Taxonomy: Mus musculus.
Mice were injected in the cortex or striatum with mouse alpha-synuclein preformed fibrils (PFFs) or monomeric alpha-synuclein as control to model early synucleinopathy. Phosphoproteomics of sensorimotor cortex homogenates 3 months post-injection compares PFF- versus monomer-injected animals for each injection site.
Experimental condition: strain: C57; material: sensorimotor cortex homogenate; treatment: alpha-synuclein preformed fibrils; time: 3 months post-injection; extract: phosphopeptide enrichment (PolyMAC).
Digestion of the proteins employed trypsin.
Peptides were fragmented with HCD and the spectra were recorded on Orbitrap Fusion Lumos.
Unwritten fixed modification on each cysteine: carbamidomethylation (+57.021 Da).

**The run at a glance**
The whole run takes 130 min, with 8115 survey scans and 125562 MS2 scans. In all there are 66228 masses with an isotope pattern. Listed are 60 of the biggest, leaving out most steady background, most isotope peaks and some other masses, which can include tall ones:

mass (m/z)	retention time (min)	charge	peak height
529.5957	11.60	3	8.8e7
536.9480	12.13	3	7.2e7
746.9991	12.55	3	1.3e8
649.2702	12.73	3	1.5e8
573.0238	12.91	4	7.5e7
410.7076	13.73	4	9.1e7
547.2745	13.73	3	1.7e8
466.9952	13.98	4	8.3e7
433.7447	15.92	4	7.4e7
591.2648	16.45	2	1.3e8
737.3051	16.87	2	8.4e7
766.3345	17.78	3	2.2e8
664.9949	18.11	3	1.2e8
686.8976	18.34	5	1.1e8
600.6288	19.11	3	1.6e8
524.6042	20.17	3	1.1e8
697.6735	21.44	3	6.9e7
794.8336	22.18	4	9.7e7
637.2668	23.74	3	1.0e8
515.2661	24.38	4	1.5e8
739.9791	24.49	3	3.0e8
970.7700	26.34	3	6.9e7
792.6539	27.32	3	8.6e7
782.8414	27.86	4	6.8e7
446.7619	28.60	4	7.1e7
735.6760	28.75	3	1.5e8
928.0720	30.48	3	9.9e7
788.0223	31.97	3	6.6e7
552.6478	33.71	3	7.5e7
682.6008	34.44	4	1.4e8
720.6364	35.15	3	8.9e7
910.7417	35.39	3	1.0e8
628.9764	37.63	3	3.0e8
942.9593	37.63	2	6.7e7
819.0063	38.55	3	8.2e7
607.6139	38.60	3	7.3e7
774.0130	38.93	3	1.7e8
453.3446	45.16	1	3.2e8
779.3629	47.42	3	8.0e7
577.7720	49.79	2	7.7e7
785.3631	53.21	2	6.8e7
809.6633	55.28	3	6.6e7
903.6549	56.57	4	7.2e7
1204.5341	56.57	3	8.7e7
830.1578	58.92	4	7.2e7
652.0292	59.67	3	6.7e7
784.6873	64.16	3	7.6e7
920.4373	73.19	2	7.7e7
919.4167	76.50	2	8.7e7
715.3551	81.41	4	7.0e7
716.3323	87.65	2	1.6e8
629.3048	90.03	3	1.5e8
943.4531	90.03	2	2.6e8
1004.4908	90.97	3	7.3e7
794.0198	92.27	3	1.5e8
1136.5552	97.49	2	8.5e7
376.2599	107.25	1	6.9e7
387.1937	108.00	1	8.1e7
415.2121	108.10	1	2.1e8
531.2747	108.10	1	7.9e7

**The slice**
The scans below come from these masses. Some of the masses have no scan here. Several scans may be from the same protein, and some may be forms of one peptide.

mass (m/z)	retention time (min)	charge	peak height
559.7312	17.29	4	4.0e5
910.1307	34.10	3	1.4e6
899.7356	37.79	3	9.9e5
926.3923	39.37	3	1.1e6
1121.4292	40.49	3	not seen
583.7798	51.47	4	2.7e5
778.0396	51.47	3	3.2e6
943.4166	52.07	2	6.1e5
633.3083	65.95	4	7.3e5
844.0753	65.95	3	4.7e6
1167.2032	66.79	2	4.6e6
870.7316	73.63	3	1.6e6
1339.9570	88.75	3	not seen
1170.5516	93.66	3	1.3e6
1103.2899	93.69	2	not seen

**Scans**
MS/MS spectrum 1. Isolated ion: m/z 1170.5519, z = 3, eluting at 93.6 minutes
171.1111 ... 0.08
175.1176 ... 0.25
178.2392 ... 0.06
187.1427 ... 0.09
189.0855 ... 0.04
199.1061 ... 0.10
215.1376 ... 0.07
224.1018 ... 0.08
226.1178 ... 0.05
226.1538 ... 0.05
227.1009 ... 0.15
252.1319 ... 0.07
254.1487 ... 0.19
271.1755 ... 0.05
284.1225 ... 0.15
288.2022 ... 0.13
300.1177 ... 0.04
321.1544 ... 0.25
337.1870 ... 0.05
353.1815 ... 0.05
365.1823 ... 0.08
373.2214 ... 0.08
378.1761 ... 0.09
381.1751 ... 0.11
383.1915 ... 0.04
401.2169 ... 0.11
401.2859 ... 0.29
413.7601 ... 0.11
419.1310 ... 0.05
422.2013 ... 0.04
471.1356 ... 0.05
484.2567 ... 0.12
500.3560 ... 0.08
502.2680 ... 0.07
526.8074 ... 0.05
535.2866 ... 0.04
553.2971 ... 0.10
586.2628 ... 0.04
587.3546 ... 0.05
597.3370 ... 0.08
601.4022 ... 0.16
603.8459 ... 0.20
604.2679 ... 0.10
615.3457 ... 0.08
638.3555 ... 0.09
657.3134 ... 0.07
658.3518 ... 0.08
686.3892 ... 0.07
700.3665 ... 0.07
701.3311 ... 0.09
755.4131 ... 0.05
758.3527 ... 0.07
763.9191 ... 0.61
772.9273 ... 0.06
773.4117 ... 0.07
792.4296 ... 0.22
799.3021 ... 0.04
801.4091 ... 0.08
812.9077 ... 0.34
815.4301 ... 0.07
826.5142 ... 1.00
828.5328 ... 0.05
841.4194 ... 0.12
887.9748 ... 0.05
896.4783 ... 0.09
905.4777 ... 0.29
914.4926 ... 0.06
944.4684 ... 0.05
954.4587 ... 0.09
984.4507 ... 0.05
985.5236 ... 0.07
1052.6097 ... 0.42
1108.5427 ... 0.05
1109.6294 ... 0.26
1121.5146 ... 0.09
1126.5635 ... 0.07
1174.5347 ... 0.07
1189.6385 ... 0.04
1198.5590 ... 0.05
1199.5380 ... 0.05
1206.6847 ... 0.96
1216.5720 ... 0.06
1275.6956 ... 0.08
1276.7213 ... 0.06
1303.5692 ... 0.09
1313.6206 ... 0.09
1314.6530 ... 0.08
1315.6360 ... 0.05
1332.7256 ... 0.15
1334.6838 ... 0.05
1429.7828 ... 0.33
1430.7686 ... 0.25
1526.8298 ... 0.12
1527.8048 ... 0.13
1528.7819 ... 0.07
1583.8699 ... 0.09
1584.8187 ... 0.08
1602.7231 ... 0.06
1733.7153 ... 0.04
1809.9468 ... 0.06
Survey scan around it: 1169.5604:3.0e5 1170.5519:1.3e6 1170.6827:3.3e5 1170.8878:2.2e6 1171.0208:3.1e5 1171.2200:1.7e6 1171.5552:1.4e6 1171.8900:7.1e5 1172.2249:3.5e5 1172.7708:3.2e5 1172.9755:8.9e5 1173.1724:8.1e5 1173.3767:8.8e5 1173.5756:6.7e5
Peak assignments:
- 175.1176: y1 +R
- 288.2022: y2 +L
- 401.2859: y3 +L
- 500.3560: y4 +V
- 601.4022: y5 +T
- 826.5142: y7 +PQ
- 413.7601: y7²⁺
- 1052.6097: y9 +PE
- 526.8074: y9²⁺
- 1109.6294: y10 +G
- 1206.6847: y11 +P
- 603.8459: y11²⁺
- 812.9077: y15²⁺
- 841.4194: y16²⁺ +G
- 954.4587: y18²⁺ +PE
- 171.1111: b2 +GL
- 553.2971: b6
- 700.3665: b7 +F
- 801.4091: b8 +T
- 914.4926: b9 +L
- 985.5236: b10 +A
- 1602.7231: b15
- 271.1755: y2-NH3
- 1275.6956: y12-H3PO4
- 638.3555: y12-H3PO4²⁺
- 1332.7256: y13-H3PO4
- 1429.7828: y14-H3PO4
- 1526.8298: y15-H3PO4
- 763.9191: y15-H3PO4²⁺
- 1583.8699: y16-H3PO4
- 792.4296: y16-H3PO4²⁺
- 1809.9468: y18-H3PO4
- 905.4777: y18-H3PO4²⁺
- 535.2866: b6-H2O
- 896.4783: b9-H2O
- 187.1427: internal TL-CO
- 199.1061: internal EP-CO
- 215.1376: internal TL
- 226.1178: internal PQ
- 227.1009: internal EP
- 252.1319: internal GPP
- 254.1487: internal PGV
- 284.1225: internal EPG
- 381.1751: internal PEGP
- 383.1915: internal EPGV
- 401.2169: internal PGVF
- 419.1310: internal PPGS(+79.97)
- 502.2680: internal PGVFT
- 615.3457: internal PGVFTL
Top candidate: GLEPGVFTLAEEDDEPEGPPGS(+79.97)PGPEPQTVLLR, very strong

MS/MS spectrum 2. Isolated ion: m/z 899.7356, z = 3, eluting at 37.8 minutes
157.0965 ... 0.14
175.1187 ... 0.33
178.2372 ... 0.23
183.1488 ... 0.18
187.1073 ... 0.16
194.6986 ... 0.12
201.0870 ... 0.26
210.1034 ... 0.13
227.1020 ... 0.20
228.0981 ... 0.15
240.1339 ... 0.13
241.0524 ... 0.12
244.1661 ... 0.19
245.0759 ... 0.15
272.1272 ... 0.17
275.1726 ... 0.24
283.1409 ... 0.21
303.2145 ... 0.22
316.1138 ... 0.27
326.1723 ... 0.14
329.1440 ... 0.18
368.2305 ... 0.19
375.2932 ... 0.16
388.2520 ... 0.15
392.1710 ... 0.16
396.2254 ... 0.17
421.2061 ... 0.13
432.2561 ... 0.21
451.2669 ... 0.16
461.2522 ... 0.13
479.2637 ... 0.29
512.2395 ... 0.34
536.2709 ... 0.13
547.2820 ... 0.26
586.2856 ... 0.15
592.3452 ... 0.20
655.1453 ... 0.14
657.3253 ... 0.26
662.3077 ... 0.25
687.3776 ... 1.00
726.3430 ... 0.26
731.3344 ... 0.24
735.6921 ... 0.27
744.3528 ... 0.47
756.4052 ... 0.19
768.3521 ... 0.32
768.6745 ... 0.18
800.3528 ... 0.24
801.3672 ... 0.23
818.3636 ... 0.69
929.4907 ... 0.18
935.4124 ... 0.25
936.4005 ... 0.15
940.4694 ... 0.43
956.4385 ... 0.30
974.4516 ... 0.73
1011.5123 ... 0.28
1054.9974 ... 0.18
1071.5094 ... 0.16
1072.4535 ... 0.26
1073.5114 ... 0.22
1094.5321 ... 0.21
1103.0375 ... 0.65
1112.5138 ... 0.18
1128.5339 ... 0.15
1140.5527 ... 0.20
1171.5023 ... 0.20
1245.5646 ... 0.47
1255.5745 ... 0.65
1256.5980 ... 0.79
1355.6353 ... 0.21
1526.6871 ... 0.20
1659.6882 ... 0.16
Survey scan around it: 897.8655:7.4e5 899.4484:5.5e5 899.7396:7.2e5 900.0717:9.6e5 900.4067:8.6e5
Peak assignments:
- 175.1187: y1 +R
- 303.2145: y2 +K
- 432.2561: y3 +E
- 547.2820: y4 +D
- 662.3077: y5 +D
- 1171.5023: y10
- 586.2856: b5
- 657.3253: b6 +A
- 744.3528: b7 +S
- 421.2061: b8²⁺ +P
- 940.4694: b9 +V
- 1011.5123: b10 +A
- 1140.5527: b11 +E
- 1255.5745: b12 +D
- 1526.6871: b15 +VGD
- 731.3344: y6-H3PO4
- 818.3636: y7-H3PO4
- 974.4516: y9-H3PO4
- 1073.5114: y10-H3PO4
- 1245.5646: y12-H3PO4
- 240.1339: b2-H2O
- 726.3430: b7-H2O
- 316.1138: internal AED
- 329.1440: internal EQA
Top candidate: KEEQAASPVAEDVGDVGVSS(+79.97)DDEKR, strong

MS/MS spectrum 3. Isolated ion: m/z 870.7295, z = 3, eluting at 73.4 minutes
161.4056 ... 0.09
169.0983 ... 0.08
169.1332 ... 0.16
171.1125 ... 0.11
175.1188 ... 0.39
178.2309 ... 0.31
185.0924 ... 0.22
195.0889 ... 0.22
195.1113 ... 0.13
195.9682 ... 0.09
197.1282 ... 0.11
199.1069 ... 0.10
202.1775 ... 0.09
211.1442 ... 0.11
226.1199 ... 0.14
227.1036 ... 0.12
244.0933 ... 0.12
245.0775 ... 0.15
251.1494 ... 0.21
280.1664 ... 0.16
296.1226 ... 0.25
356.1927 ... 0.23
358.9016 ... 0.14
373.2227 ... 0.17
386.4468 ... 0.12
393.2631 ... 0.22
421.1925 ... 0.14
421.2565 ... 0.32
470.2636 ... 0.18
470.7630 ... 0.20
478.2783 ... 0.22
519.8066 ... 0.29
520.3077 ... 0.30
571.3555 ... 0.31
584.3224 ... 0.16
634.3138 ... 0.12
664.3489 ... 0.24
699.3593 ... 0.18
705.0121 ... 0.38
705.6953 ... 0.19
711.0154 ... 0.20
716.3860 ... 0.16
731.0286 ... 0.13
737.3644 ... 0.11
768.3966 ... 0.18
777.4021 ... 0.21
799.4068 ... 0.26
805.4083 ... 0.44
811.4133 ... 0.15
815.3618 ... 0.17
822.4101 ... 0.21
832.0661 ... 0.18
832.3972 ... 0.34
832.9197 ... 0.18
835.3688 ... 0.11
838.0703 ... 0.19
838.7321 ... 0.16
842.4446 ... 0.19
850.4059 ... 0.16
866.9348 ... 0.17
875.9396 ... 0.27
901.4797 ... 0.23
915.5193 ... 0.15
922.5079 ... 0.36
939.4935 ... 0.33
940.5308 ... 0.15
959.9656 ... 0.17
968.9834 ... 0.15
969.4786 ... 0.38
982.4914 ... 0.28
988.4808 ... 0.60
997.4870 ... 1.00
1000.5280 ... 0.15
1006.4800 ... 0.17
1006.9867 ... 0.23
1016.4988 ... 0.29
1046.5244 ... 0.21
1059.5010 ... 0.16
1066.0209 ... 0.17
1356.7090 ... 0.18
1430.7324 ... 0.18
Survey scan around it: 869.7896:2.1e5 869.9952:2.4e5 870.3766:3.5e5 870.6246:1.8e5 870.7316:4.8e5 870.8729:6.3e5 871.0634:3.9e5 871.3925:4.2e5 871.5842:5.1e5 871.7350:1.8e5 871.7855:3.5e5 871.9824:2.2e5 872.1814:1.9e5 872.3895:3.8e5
Peak assignments:
- 175.1188: y1 +R
- 373.2227: y3 +PT
- 571.3555: y5 +VV
- 470.2636: y8²⁺ +PRD
- 519.8066: y9²⁺ +V
- 584.3224: y10²⁺ +E
- 699.3593: y12²⁺ +TE
- 171.1125: b2 +GL
- 421.2565: b4 +LH
- 478.2783: b5 +G
- 664.3489: b6 +W
- 356.1927: y3-NH3
- 922.5079: y8-NH3
- 777.4021: y14-H3PO4²⁺
- 393.2631: a4
- 838.0703: prec-H3PO4³⁺
- 470.7630: y8²⁺ iso1
- 520.3077: y9²⁺ iso1
Top candidate: GLLHGWS(+79.97)QSS(+79.97)TEEVPRDVVPTR, weak; GLLHGWS(+79.97)QS(+79.97)STEEVPRDVVPTR, weak; GLLHGWS(+79.97)QSST(+79.97)EEVPRDVVPTR, very weak
These differ only in where the modification sits.

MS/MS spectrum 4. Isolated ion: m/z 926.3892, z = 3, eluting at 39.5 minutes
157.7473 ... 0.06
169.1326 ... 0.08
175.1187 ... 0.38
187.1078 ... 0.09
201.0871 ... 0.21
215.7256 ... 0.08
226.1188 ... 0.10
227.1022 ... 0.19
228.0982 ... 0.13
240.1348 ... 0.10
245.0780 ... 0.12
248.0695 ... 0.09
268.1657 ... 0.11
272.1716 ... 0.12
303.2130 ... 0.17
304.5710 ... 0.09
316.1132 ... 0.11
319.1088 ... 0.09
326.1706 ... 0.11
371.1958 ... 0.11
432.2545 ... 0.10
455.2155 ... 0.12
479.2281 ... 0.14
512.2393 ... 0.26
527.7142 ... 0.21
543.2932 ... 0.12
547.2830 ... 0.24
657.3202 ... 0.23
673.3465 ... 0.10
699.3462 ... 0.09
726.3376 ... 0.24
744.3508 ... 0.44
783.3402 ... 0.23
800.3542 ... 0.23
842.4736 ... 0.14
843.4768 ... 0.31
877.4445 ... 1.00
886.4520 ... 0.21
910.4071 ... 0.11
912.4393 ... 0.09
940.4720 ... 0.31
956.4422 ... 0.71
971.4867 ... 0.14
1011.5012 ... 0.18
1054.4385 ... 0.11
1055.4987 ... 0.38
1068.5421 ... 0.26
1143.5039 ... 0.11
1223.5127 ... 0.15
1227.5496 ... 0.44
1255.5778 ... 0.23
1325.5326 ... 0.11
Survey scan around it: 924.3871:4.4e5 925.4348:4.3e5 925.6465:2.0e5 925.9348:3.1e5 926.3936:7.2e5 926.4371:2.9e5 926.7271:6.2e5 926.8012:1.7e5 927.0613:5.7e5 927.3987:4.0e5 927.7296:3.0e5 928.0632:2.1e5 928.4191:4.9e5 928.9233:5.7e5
Against scan 2, the neutral mass is about 79.96 Da heavier. Recurring here: that scan's b7, b9, b10, b12, y1, y2, y3 and y4.
Peak assignments:
- 175.1187: y1 +R
- 303.2130: y2 +K
- 432.2545: y3 +E
- 547.2830: y4 +D
- 657.3202: b6
- 744.3508: b7 +S
- 940.4720: b9 +PV
- 1011.5012: b10 +A
- 1255.5778: b12 +ED
- 527.7142: y9-H3PO4²⁺
- 1325.5326: y12-H3PO4
- 240.1348: b2-H2O
- 726.3376: b7-H2O
- 268.1657: internal PVA
- 316.1132: internal AED
Top candidate: KEEQAASPVAEDVGDVGVS(+79.97)S(+79.97)DDEKR, strong

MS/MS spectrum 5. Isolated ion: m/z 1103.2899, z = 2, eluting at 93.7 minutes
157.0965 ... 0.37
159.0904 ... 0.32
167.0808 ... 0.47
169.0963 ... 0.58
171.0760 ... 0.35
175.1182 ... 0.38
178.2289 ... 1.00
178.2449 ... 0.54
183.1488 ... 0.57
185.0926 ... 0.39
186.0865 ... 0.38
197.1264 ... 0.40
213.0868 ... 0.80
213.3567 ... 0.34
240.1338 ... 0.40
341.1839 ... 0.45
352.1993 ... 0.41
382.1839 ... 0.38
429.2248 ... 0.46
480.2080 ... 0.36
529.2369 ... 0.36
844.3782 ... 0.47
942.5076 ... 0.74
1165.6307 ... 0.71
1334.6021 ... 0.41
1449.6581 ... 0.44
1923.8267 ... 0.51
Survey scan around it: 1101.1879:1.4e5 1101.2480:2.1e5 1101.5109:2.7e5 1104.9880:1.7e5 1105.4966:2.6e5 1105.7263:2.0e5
Peak assignments: none
Top candidate: no peptide assigned

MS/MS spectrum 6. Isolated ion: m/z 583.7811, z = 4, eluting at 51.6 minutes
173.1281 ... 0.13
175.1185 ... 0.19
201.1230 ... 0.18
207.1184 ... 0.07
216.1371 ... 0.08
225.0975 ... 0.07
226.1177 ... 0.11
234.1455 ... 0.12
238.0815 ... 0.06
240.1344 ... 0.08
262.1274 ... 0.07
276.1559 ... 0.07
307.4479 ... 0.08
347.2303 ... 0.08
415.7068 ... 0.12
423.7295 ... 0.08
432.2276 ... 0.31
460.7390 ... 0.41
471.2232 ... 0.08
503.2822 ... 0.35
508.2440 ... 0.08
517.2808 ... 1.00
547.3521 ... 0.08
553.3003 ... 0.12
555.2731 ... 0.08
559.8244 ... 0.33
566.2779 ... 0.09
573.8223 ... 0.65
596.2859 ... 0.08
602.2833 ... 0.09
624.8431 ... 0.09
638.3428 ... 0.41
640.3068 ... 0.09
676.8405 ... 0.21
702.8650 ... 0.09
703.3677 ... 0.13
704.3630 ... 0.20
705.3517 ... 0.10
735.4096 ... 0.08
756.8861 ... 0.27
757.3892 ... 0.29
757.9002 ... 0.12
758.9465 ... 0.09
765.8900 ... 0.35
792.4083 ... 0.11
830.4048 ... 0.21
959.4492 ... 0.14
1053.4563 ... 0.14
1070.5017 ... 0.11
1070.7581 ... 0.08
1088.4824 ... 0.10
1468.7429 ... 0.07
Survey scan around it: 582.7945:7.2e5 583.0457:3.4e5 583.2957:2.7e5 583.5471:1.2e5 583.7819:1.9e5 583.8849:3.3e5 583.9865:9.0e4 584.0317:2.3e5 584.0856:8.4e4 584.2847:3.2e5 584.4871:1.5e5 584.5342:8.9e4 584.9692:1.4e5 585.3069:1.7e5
Peak assignments:
- 276.1559: y2 +EK
- 704.3630: y6
- 234.1455: b4²⁺
- 432.2276: b8²⁺
- 460.7390: b9²⁺ +G
- 517.2808: b10²⁺ +L
- 573.8223: b11²⁺ +L
- 638.3428: b12²⁺ +E
- 702.8650: b13²⁺ +E
- 830.4048: y8-H3PO4
- 415.7068: y8-H3PO4²⁺
- 959.4492: y9-H3PO4
- 765.8900: b15-H3PO4²⁺
- 703.3677: b13²⁺ iso1
Top candidate: RRPGPSPDGLLEEGS(+79.97)PTMVEK, very strong

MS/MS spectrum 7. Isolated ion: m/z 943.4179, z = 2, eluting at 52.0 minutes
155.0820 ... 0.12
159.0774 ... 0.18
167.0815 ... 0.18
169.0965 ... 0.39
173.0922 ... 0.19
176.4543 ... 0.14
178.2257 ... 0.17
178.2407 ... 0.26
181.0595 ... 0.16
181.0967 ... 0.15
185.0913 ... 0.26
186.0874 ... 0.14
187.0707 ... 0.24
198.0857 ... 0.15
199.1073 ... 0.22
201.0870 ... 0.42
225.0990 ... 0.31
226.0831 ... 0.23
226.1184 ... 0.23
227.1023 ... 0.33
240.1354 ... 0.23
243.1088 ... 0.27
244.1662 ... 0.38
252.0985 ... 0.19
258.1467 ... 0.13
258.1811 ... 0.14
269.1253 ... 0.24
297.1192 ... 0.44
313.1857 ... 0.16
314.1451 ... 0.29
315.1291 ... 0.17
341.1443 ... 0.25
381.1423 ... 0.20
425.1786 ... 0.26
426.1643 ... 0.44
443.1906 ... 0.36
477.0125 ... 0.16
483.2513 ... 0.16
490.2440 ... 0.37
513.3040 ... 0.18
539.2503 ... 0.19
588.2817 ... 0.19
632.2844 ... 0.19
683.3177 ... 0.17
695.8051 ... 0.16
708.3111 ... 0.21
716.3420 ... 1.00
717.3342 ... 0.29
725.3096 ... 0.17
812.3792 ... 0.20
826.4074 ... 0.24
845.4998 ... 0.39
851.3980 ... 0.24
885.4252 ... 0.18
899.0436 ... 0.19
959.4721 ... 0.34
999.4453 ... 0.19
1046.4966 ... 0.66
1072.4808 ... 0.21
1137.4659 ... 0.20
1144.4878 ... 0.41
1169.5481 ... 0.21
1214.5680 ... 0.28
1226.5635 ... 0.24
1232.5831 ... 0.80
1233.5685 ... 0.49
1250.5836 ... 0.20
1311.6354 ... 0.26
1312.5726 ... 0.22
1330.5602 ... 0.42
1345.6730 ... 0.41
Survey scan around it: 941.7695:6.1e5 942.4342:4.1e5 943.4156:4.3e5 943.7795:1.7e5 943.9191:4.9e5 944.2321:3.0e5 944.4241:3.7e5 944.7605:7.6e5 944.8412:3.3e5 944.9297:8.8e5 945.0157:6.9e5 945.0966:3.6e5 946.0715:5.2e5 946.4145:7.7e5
Peak assignments:
- 244.1662: y2 +PK
- 1144.4878: y10
- 1330.5602: y11 +W
- 243.1088: b2 +QN
- 314.1451: b3 +A
- 443.1906: b4 +E
- 313.1857: y3-H3PO4
- 513.3040: y5-H3PO4
- 959.4721: y9-H3PO4
- 1046.4966: y10-H3PO4
- 1232.5831: y11-H3PO4
- 1345.6730: y12-H3PO4
- 225.0990: b2-H2O
- 226.0831: b2-NH3
- 297.1192: b3-NH3
- 425.1786: b4-H2O
- 426.1643: b4-NH3
- 539.2503: b5-NH3
- 999.4453: b9-H2O
- 315.1291: internal NAE
Top candidate: QNAEIWSSTEETVS(+79.97)PK, very strong

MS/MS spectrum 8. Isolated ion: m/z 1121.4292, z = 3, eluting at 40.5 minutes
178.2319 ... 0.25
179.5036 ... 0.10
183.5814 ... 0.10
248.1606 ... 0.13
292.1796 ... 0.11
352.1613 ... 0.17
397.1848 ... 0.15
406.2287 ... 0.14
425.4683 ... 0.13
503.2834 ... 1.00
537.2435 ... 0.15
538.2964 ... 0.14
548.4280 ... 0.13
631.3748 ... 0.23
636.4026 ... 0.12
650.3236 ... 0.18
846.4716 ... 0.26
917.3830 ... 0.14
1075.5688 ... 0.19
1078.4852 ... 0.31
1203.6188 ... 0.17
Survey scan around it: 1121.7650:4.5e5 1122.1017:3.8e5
Peak assignments:
- 248.1606: y2 +TK
- 406.2287: y4 +SA
- 503.2834: y5 +P
- 631.3748: y6 +K
- 846.4716: y8 +NT
- 1075.5688: y10 +TQ
- 538.2964: y10²⁺
- 1203.6188: y12 +GA
- 352.1613: b5-H3PO4
- 537.2435: b7-H3PO4
- 650.3236: b8-H3PO4
Top candidate: GT(+79.97)GPGGQLQDLDCSS(+79.97)S(+79.97)DDEGATQNTKPSATK, very weak; GT(+79.97)GPGGQLQDLDCS(+79.97)SS(+79.97)DDEGATQNTKPSATK, very weak; GT(+79.97)GPGGQLQDLDCS(+79.97)S(+79.97)SDDEGATQNTKPSATK, very weak; GTGPGGQLQDLDCS(+79.97)S(+79.97)S(+79.97)DDEGATQNTKPSATK, very weak
These differ only in where the modification sits.

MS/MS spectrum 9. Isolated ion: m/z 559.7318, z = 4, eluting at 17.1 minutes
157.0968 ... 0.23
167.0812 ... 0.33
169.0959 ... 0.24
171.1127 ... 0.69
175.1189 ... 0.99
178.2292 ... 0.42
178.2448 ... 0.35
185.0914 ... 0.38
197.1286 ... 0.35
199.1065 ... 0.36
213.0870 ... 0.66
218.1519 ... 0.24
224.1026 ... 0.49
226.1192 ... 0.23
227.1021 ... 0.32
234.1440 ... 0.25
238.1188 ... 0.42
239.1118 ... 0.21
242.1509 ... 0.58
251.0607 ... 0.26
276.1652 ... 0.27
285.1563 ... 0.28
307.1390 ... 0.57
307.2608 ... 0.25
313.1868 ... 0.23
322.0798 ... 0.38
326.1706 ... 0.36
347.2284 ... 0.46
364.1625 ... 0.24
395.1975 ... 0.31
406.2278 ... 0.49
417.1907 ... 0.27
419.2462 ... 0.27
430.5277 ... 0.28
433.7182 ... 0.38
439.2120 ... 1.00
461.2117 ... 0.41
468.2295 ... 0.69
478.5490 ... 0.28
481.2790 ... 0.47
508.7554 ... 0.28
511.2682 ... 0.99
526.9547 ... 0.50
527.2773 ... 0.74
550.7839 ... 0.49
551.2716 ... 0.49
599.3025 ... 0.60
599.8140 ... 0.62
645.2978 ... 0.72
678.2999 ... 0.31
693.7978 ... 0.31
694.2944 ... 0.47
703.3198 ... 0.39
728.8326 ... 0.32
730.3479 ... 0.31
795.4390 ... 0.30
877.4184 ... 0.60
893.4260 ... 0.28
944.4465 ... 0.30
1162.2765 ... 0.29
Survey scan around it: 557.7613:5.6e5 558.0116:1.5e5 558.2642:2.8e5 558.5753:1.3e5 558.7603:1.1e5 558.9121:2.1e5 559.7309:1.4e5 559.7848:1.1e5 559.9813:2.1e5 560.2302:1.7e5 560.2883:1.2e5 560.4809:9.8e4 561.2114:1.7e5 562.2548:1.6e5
Peak assignments:
- 175.1189: y1 +R
- 238.1188: y5³⁺
- 433.7182: y7²⁺ +PG
- 694.2944: y11²⁺
- 171.1127: b2 +VA
- 242.1509: b3 +A
- 313.1868: b4 +A
- 468.2295: y8-H3PO4²⁺
- 645.2978: y11-H3PO4²⁺
- 285.1563: internal AAAA
- 322.0798: internal GPS(+79.97)
Top candidate: VAAAAGSGPS(+79.97)PPCS(+79.97)PGHDRER, weak; VAAAAGS(+79.97)GPSPPCS(+79.97)PGHDRER, very weak
These differ only in where the modification sits.

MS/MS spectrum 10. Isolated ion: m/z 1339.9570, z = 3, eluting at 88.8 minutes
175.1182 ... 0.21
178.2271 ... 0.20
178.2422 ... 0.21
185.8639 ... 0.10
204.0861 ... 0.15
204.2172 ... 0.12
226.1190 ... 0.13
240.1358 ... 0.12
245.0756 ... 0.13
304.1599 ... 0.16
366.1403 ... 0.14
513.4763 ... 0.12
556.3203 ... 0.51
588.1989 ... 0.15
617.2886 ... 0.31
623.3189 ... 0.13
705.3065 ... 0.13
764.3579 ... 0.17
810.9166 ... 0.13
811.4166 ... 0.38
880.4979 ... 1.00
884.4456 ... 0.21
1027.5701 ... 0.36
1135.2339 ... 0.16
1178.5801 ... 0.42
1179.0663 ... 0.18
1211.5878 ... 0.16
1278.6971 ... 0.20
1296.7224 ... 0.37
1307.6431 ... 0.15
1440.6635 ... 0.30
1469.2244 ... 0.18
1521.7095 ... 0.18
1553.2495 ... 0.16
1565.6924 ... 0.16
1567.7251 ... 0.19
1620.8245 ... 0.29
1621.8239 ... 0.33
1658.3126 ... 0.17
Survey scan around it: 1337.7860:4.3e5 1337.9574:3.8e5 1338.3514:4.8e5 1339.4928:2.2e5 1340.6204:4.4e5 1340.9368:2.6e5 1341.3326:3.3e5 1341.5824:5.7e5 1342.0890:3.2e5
Peak assignments:
- 175.1182: y1 +R
- 556.3203: y6
- 880.4979: y9 +PQV
- 1027.5701: y10 +F
- 1620.8245: y17
- 810.9166: y17²⁺
- 884.4456: y18²⁺ +F
- 1553.2495: y30-NH3²⁺
- 588.1989: b5-H3PO4
- 1621.8239: y17 iso1
Top candidate: (+42.01)-MDETS(+79.97)PLVSPERAQPPEYTFPSGSGAHFPQVPGGAVR, very weak; (+42.01)-MDETSPLVS(+79.97)PERAQPPEYTFPSGSGAHFPQVPGGAVR, very weak; (+42.01)-MDET(+79.97)SPLVSPERAQPPEYTFPSGSGAHFPQVPGGAVR, very weak
These differ only in where the modification sits.

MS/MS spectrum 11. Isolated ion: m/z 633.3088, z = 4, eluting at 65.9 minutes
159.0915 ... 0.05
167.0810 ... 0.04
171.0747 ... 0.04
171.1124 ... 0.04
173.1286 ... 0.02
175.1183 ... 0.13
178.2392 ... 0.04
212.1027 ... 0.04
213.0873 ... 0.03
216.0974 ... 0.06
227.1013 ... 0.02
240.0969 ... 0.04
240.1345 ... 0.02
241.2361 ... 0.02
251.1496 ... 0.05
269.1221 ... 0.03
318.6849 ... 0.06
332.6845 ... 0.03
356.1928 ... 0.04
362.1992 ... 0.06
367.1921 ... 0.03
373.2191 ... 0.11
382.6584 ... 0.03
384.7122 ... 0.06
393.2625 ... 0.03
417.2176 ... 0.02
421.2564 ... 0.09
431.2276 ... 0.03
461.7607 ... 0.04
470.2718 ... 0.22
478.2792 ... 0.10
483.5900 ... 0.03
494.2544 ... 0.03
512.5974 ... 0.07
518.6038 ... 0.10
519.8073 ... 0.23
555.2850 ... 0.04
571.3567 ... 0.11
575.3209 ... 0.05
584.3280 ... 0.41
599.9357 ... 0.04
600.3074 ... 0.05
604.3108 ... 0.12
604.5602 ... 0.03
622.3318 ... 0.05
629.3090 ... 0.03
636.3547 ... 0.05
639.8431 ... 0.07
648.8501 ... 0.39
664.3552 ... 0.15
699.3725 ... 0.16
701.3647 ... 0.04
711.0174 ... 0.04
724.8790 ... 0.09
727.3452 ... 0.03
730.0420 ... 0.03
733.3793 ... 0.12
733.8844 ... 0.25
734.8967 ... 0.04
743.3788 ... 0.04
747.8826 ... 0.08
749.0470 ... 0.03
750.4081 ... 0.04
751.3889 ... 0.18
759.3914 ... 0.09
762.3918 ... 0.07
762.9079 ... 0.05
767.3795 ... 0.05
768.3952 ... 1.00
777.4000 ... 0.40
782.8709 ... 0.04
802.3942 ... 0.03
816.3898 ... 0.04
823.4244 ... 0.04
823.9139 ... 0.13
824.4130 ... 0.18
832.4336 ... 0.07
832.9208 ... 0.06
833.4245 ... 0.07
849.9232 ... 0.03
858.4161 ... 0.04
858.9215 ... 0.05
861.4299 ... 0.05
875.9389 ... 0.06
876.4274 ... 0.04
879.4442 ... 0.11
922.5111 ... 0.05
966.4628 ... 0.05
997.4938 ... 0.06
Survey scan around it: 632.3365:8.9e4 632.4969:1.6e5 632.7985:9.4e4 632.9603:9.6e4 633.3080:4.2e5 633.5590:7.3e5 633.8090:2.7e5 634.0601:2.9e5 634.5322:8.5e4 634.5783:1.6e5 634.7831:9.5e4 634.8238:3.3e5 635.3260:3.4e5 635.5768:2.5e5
Peak assignments:
- 175.1183: y1 +R
- 373.2191: y3 +PT
- 571.3567: y5 +VV
- 470.2718: y8²⁺ +PRD
- 519.8073: y9²⁺ +V
- 584.3280: y10²⁺ +E
- 648.8501: y11²⁺ +E
- 699.3725: y12²⁺ +T
- 782.8709: y13²⁺ +S(+79.97)
- 171.1124: b2 +GL
- 421.2564: b4 +LH
- 478.2792: b5 +G
- 664.3552: b6 +W
- 332.6845: b6²⁺
- 751.3889: b7 +S
- 879.4442: b8 +Q
- 356.1928: y3-NH3
- 922.5111: y8-NH3
- 461.7607: y8-NH3²⁺
- 575.3209: y10-H2O²⁺
- 639.8431: y11-H2O²⁺
- 733.8844: y13-H3PO4²⁺
- 777.4000: y14-H3PO4²⁺
- 733.3793: b7-H2O
- 367.1921: b7-H2O²⁺
- 861.4299: b8-H2O
- 431.2276: b8-H2O²⁺
- 393.2625: a4
- 216.0974: internal SQ
- 251.1496: internal LH
- 494.2544: internal LHGW
- 159.0915: imm(W)
Top candidate: GLLHGWSQSS(+79.97)TEEVPRDVVPTR, strong

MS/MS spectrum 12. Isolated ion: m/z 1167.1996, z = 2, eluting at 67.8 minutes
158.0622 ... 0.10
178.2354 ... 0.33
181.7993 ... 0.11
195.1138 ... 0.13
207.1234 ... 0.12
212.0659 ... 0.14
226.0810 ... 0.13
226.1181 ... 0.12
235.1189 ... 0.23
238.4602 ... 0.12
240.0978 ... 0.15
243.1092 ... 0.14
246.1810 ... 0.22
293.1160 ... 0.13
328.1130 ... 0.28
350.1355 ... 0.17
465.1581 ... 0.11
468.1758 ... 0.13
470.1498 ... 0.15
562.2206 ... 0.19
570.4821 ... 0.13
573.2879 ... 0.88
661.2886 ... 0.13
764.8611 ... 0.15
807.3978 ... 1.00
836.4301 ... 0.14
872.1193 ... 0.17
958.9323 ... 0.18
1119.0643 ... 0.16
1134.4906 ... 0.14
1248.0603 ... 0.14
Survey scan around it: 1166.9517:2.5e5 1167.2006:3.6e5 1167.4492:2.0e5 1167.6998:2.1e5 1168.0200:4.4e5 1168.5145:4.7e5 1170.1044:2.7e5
Peak assignments: none
Top candidate: unknown

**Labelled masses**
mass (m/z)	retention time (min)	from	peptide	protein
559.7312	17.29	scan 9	VAAAAGSGPS(+79.97)PPCS(+79.97)PGHDRER (site uncertain)	Pi4k2a
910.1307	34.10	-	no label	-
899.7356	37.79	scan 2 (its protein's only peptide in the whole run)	KEEQAASPVAEDVGDVGVSS(+79.97)DDEKR	Lpin2 (rests on one peptide)
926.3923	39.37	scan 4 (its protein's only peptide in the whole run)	KEEQAASPVAEDVGDVGVS(+79.97)S(+79.97)DDEKR	Lpin2 (rests on one peptide)
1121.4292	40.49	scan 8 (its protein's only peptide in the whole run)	GT(+79.97)GPGGQLQDLDCSS(+79.97)S(+79.97)DDEGATQNTKPSATK (site uncertain)	Srpra (rests on one peptide)
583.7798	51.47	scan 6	RRPGPSPDGLLEEGS(+79.97)PTMVEK	Ano8
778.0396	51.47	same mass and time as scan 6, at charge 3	RRPGPSPDGLLEEGS(+79.97)PTMVEK	Ano8
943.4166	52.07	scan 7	QNAEIWSSTEETVS(+79.97)PK	Sorbs2
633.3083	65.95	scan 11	GLLHGWSQSS(+79.97)TEEVPRDVVPTR	Sorbs2
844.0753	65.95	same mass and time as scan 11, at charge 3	GLLHGWSQSS(+79.97)TEEVPRDVVPTR	Sorbs2
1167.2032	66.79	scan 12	no label	-
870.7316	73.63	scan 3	GLLHGWS(+79.97)QSS(+79.97)TEEVPRDVVPTR (site uncertain)	Sorbs2
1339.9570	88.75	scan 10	(+42.01)-MDETS(+79.97)PLVSPERAQPPEYTFPSGSGAHFPQVPGGAVR (only a guess)	Pi4k2a, if the peptide is right
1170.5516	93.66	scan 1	GLEPGVFTLAEEDDEPEGPPGS(+79.97)PGPEPQTVLLR	Ano8
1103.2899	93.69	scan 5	no label	-

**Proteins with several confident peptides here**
- Scans 1 and 6: 2 peptides of Anoctamin-8 (Ano8, Q6PB70). These scans cover residues 623-676 of its 1060 residues.
- Scans 3, 7 and 11: 2 peptides of Sorbin and SH3 domain-containing protein 2 (Sorbs2, Q3UTJ2). These scans cover residues 443-458 and 568-589 of its 1180 residues.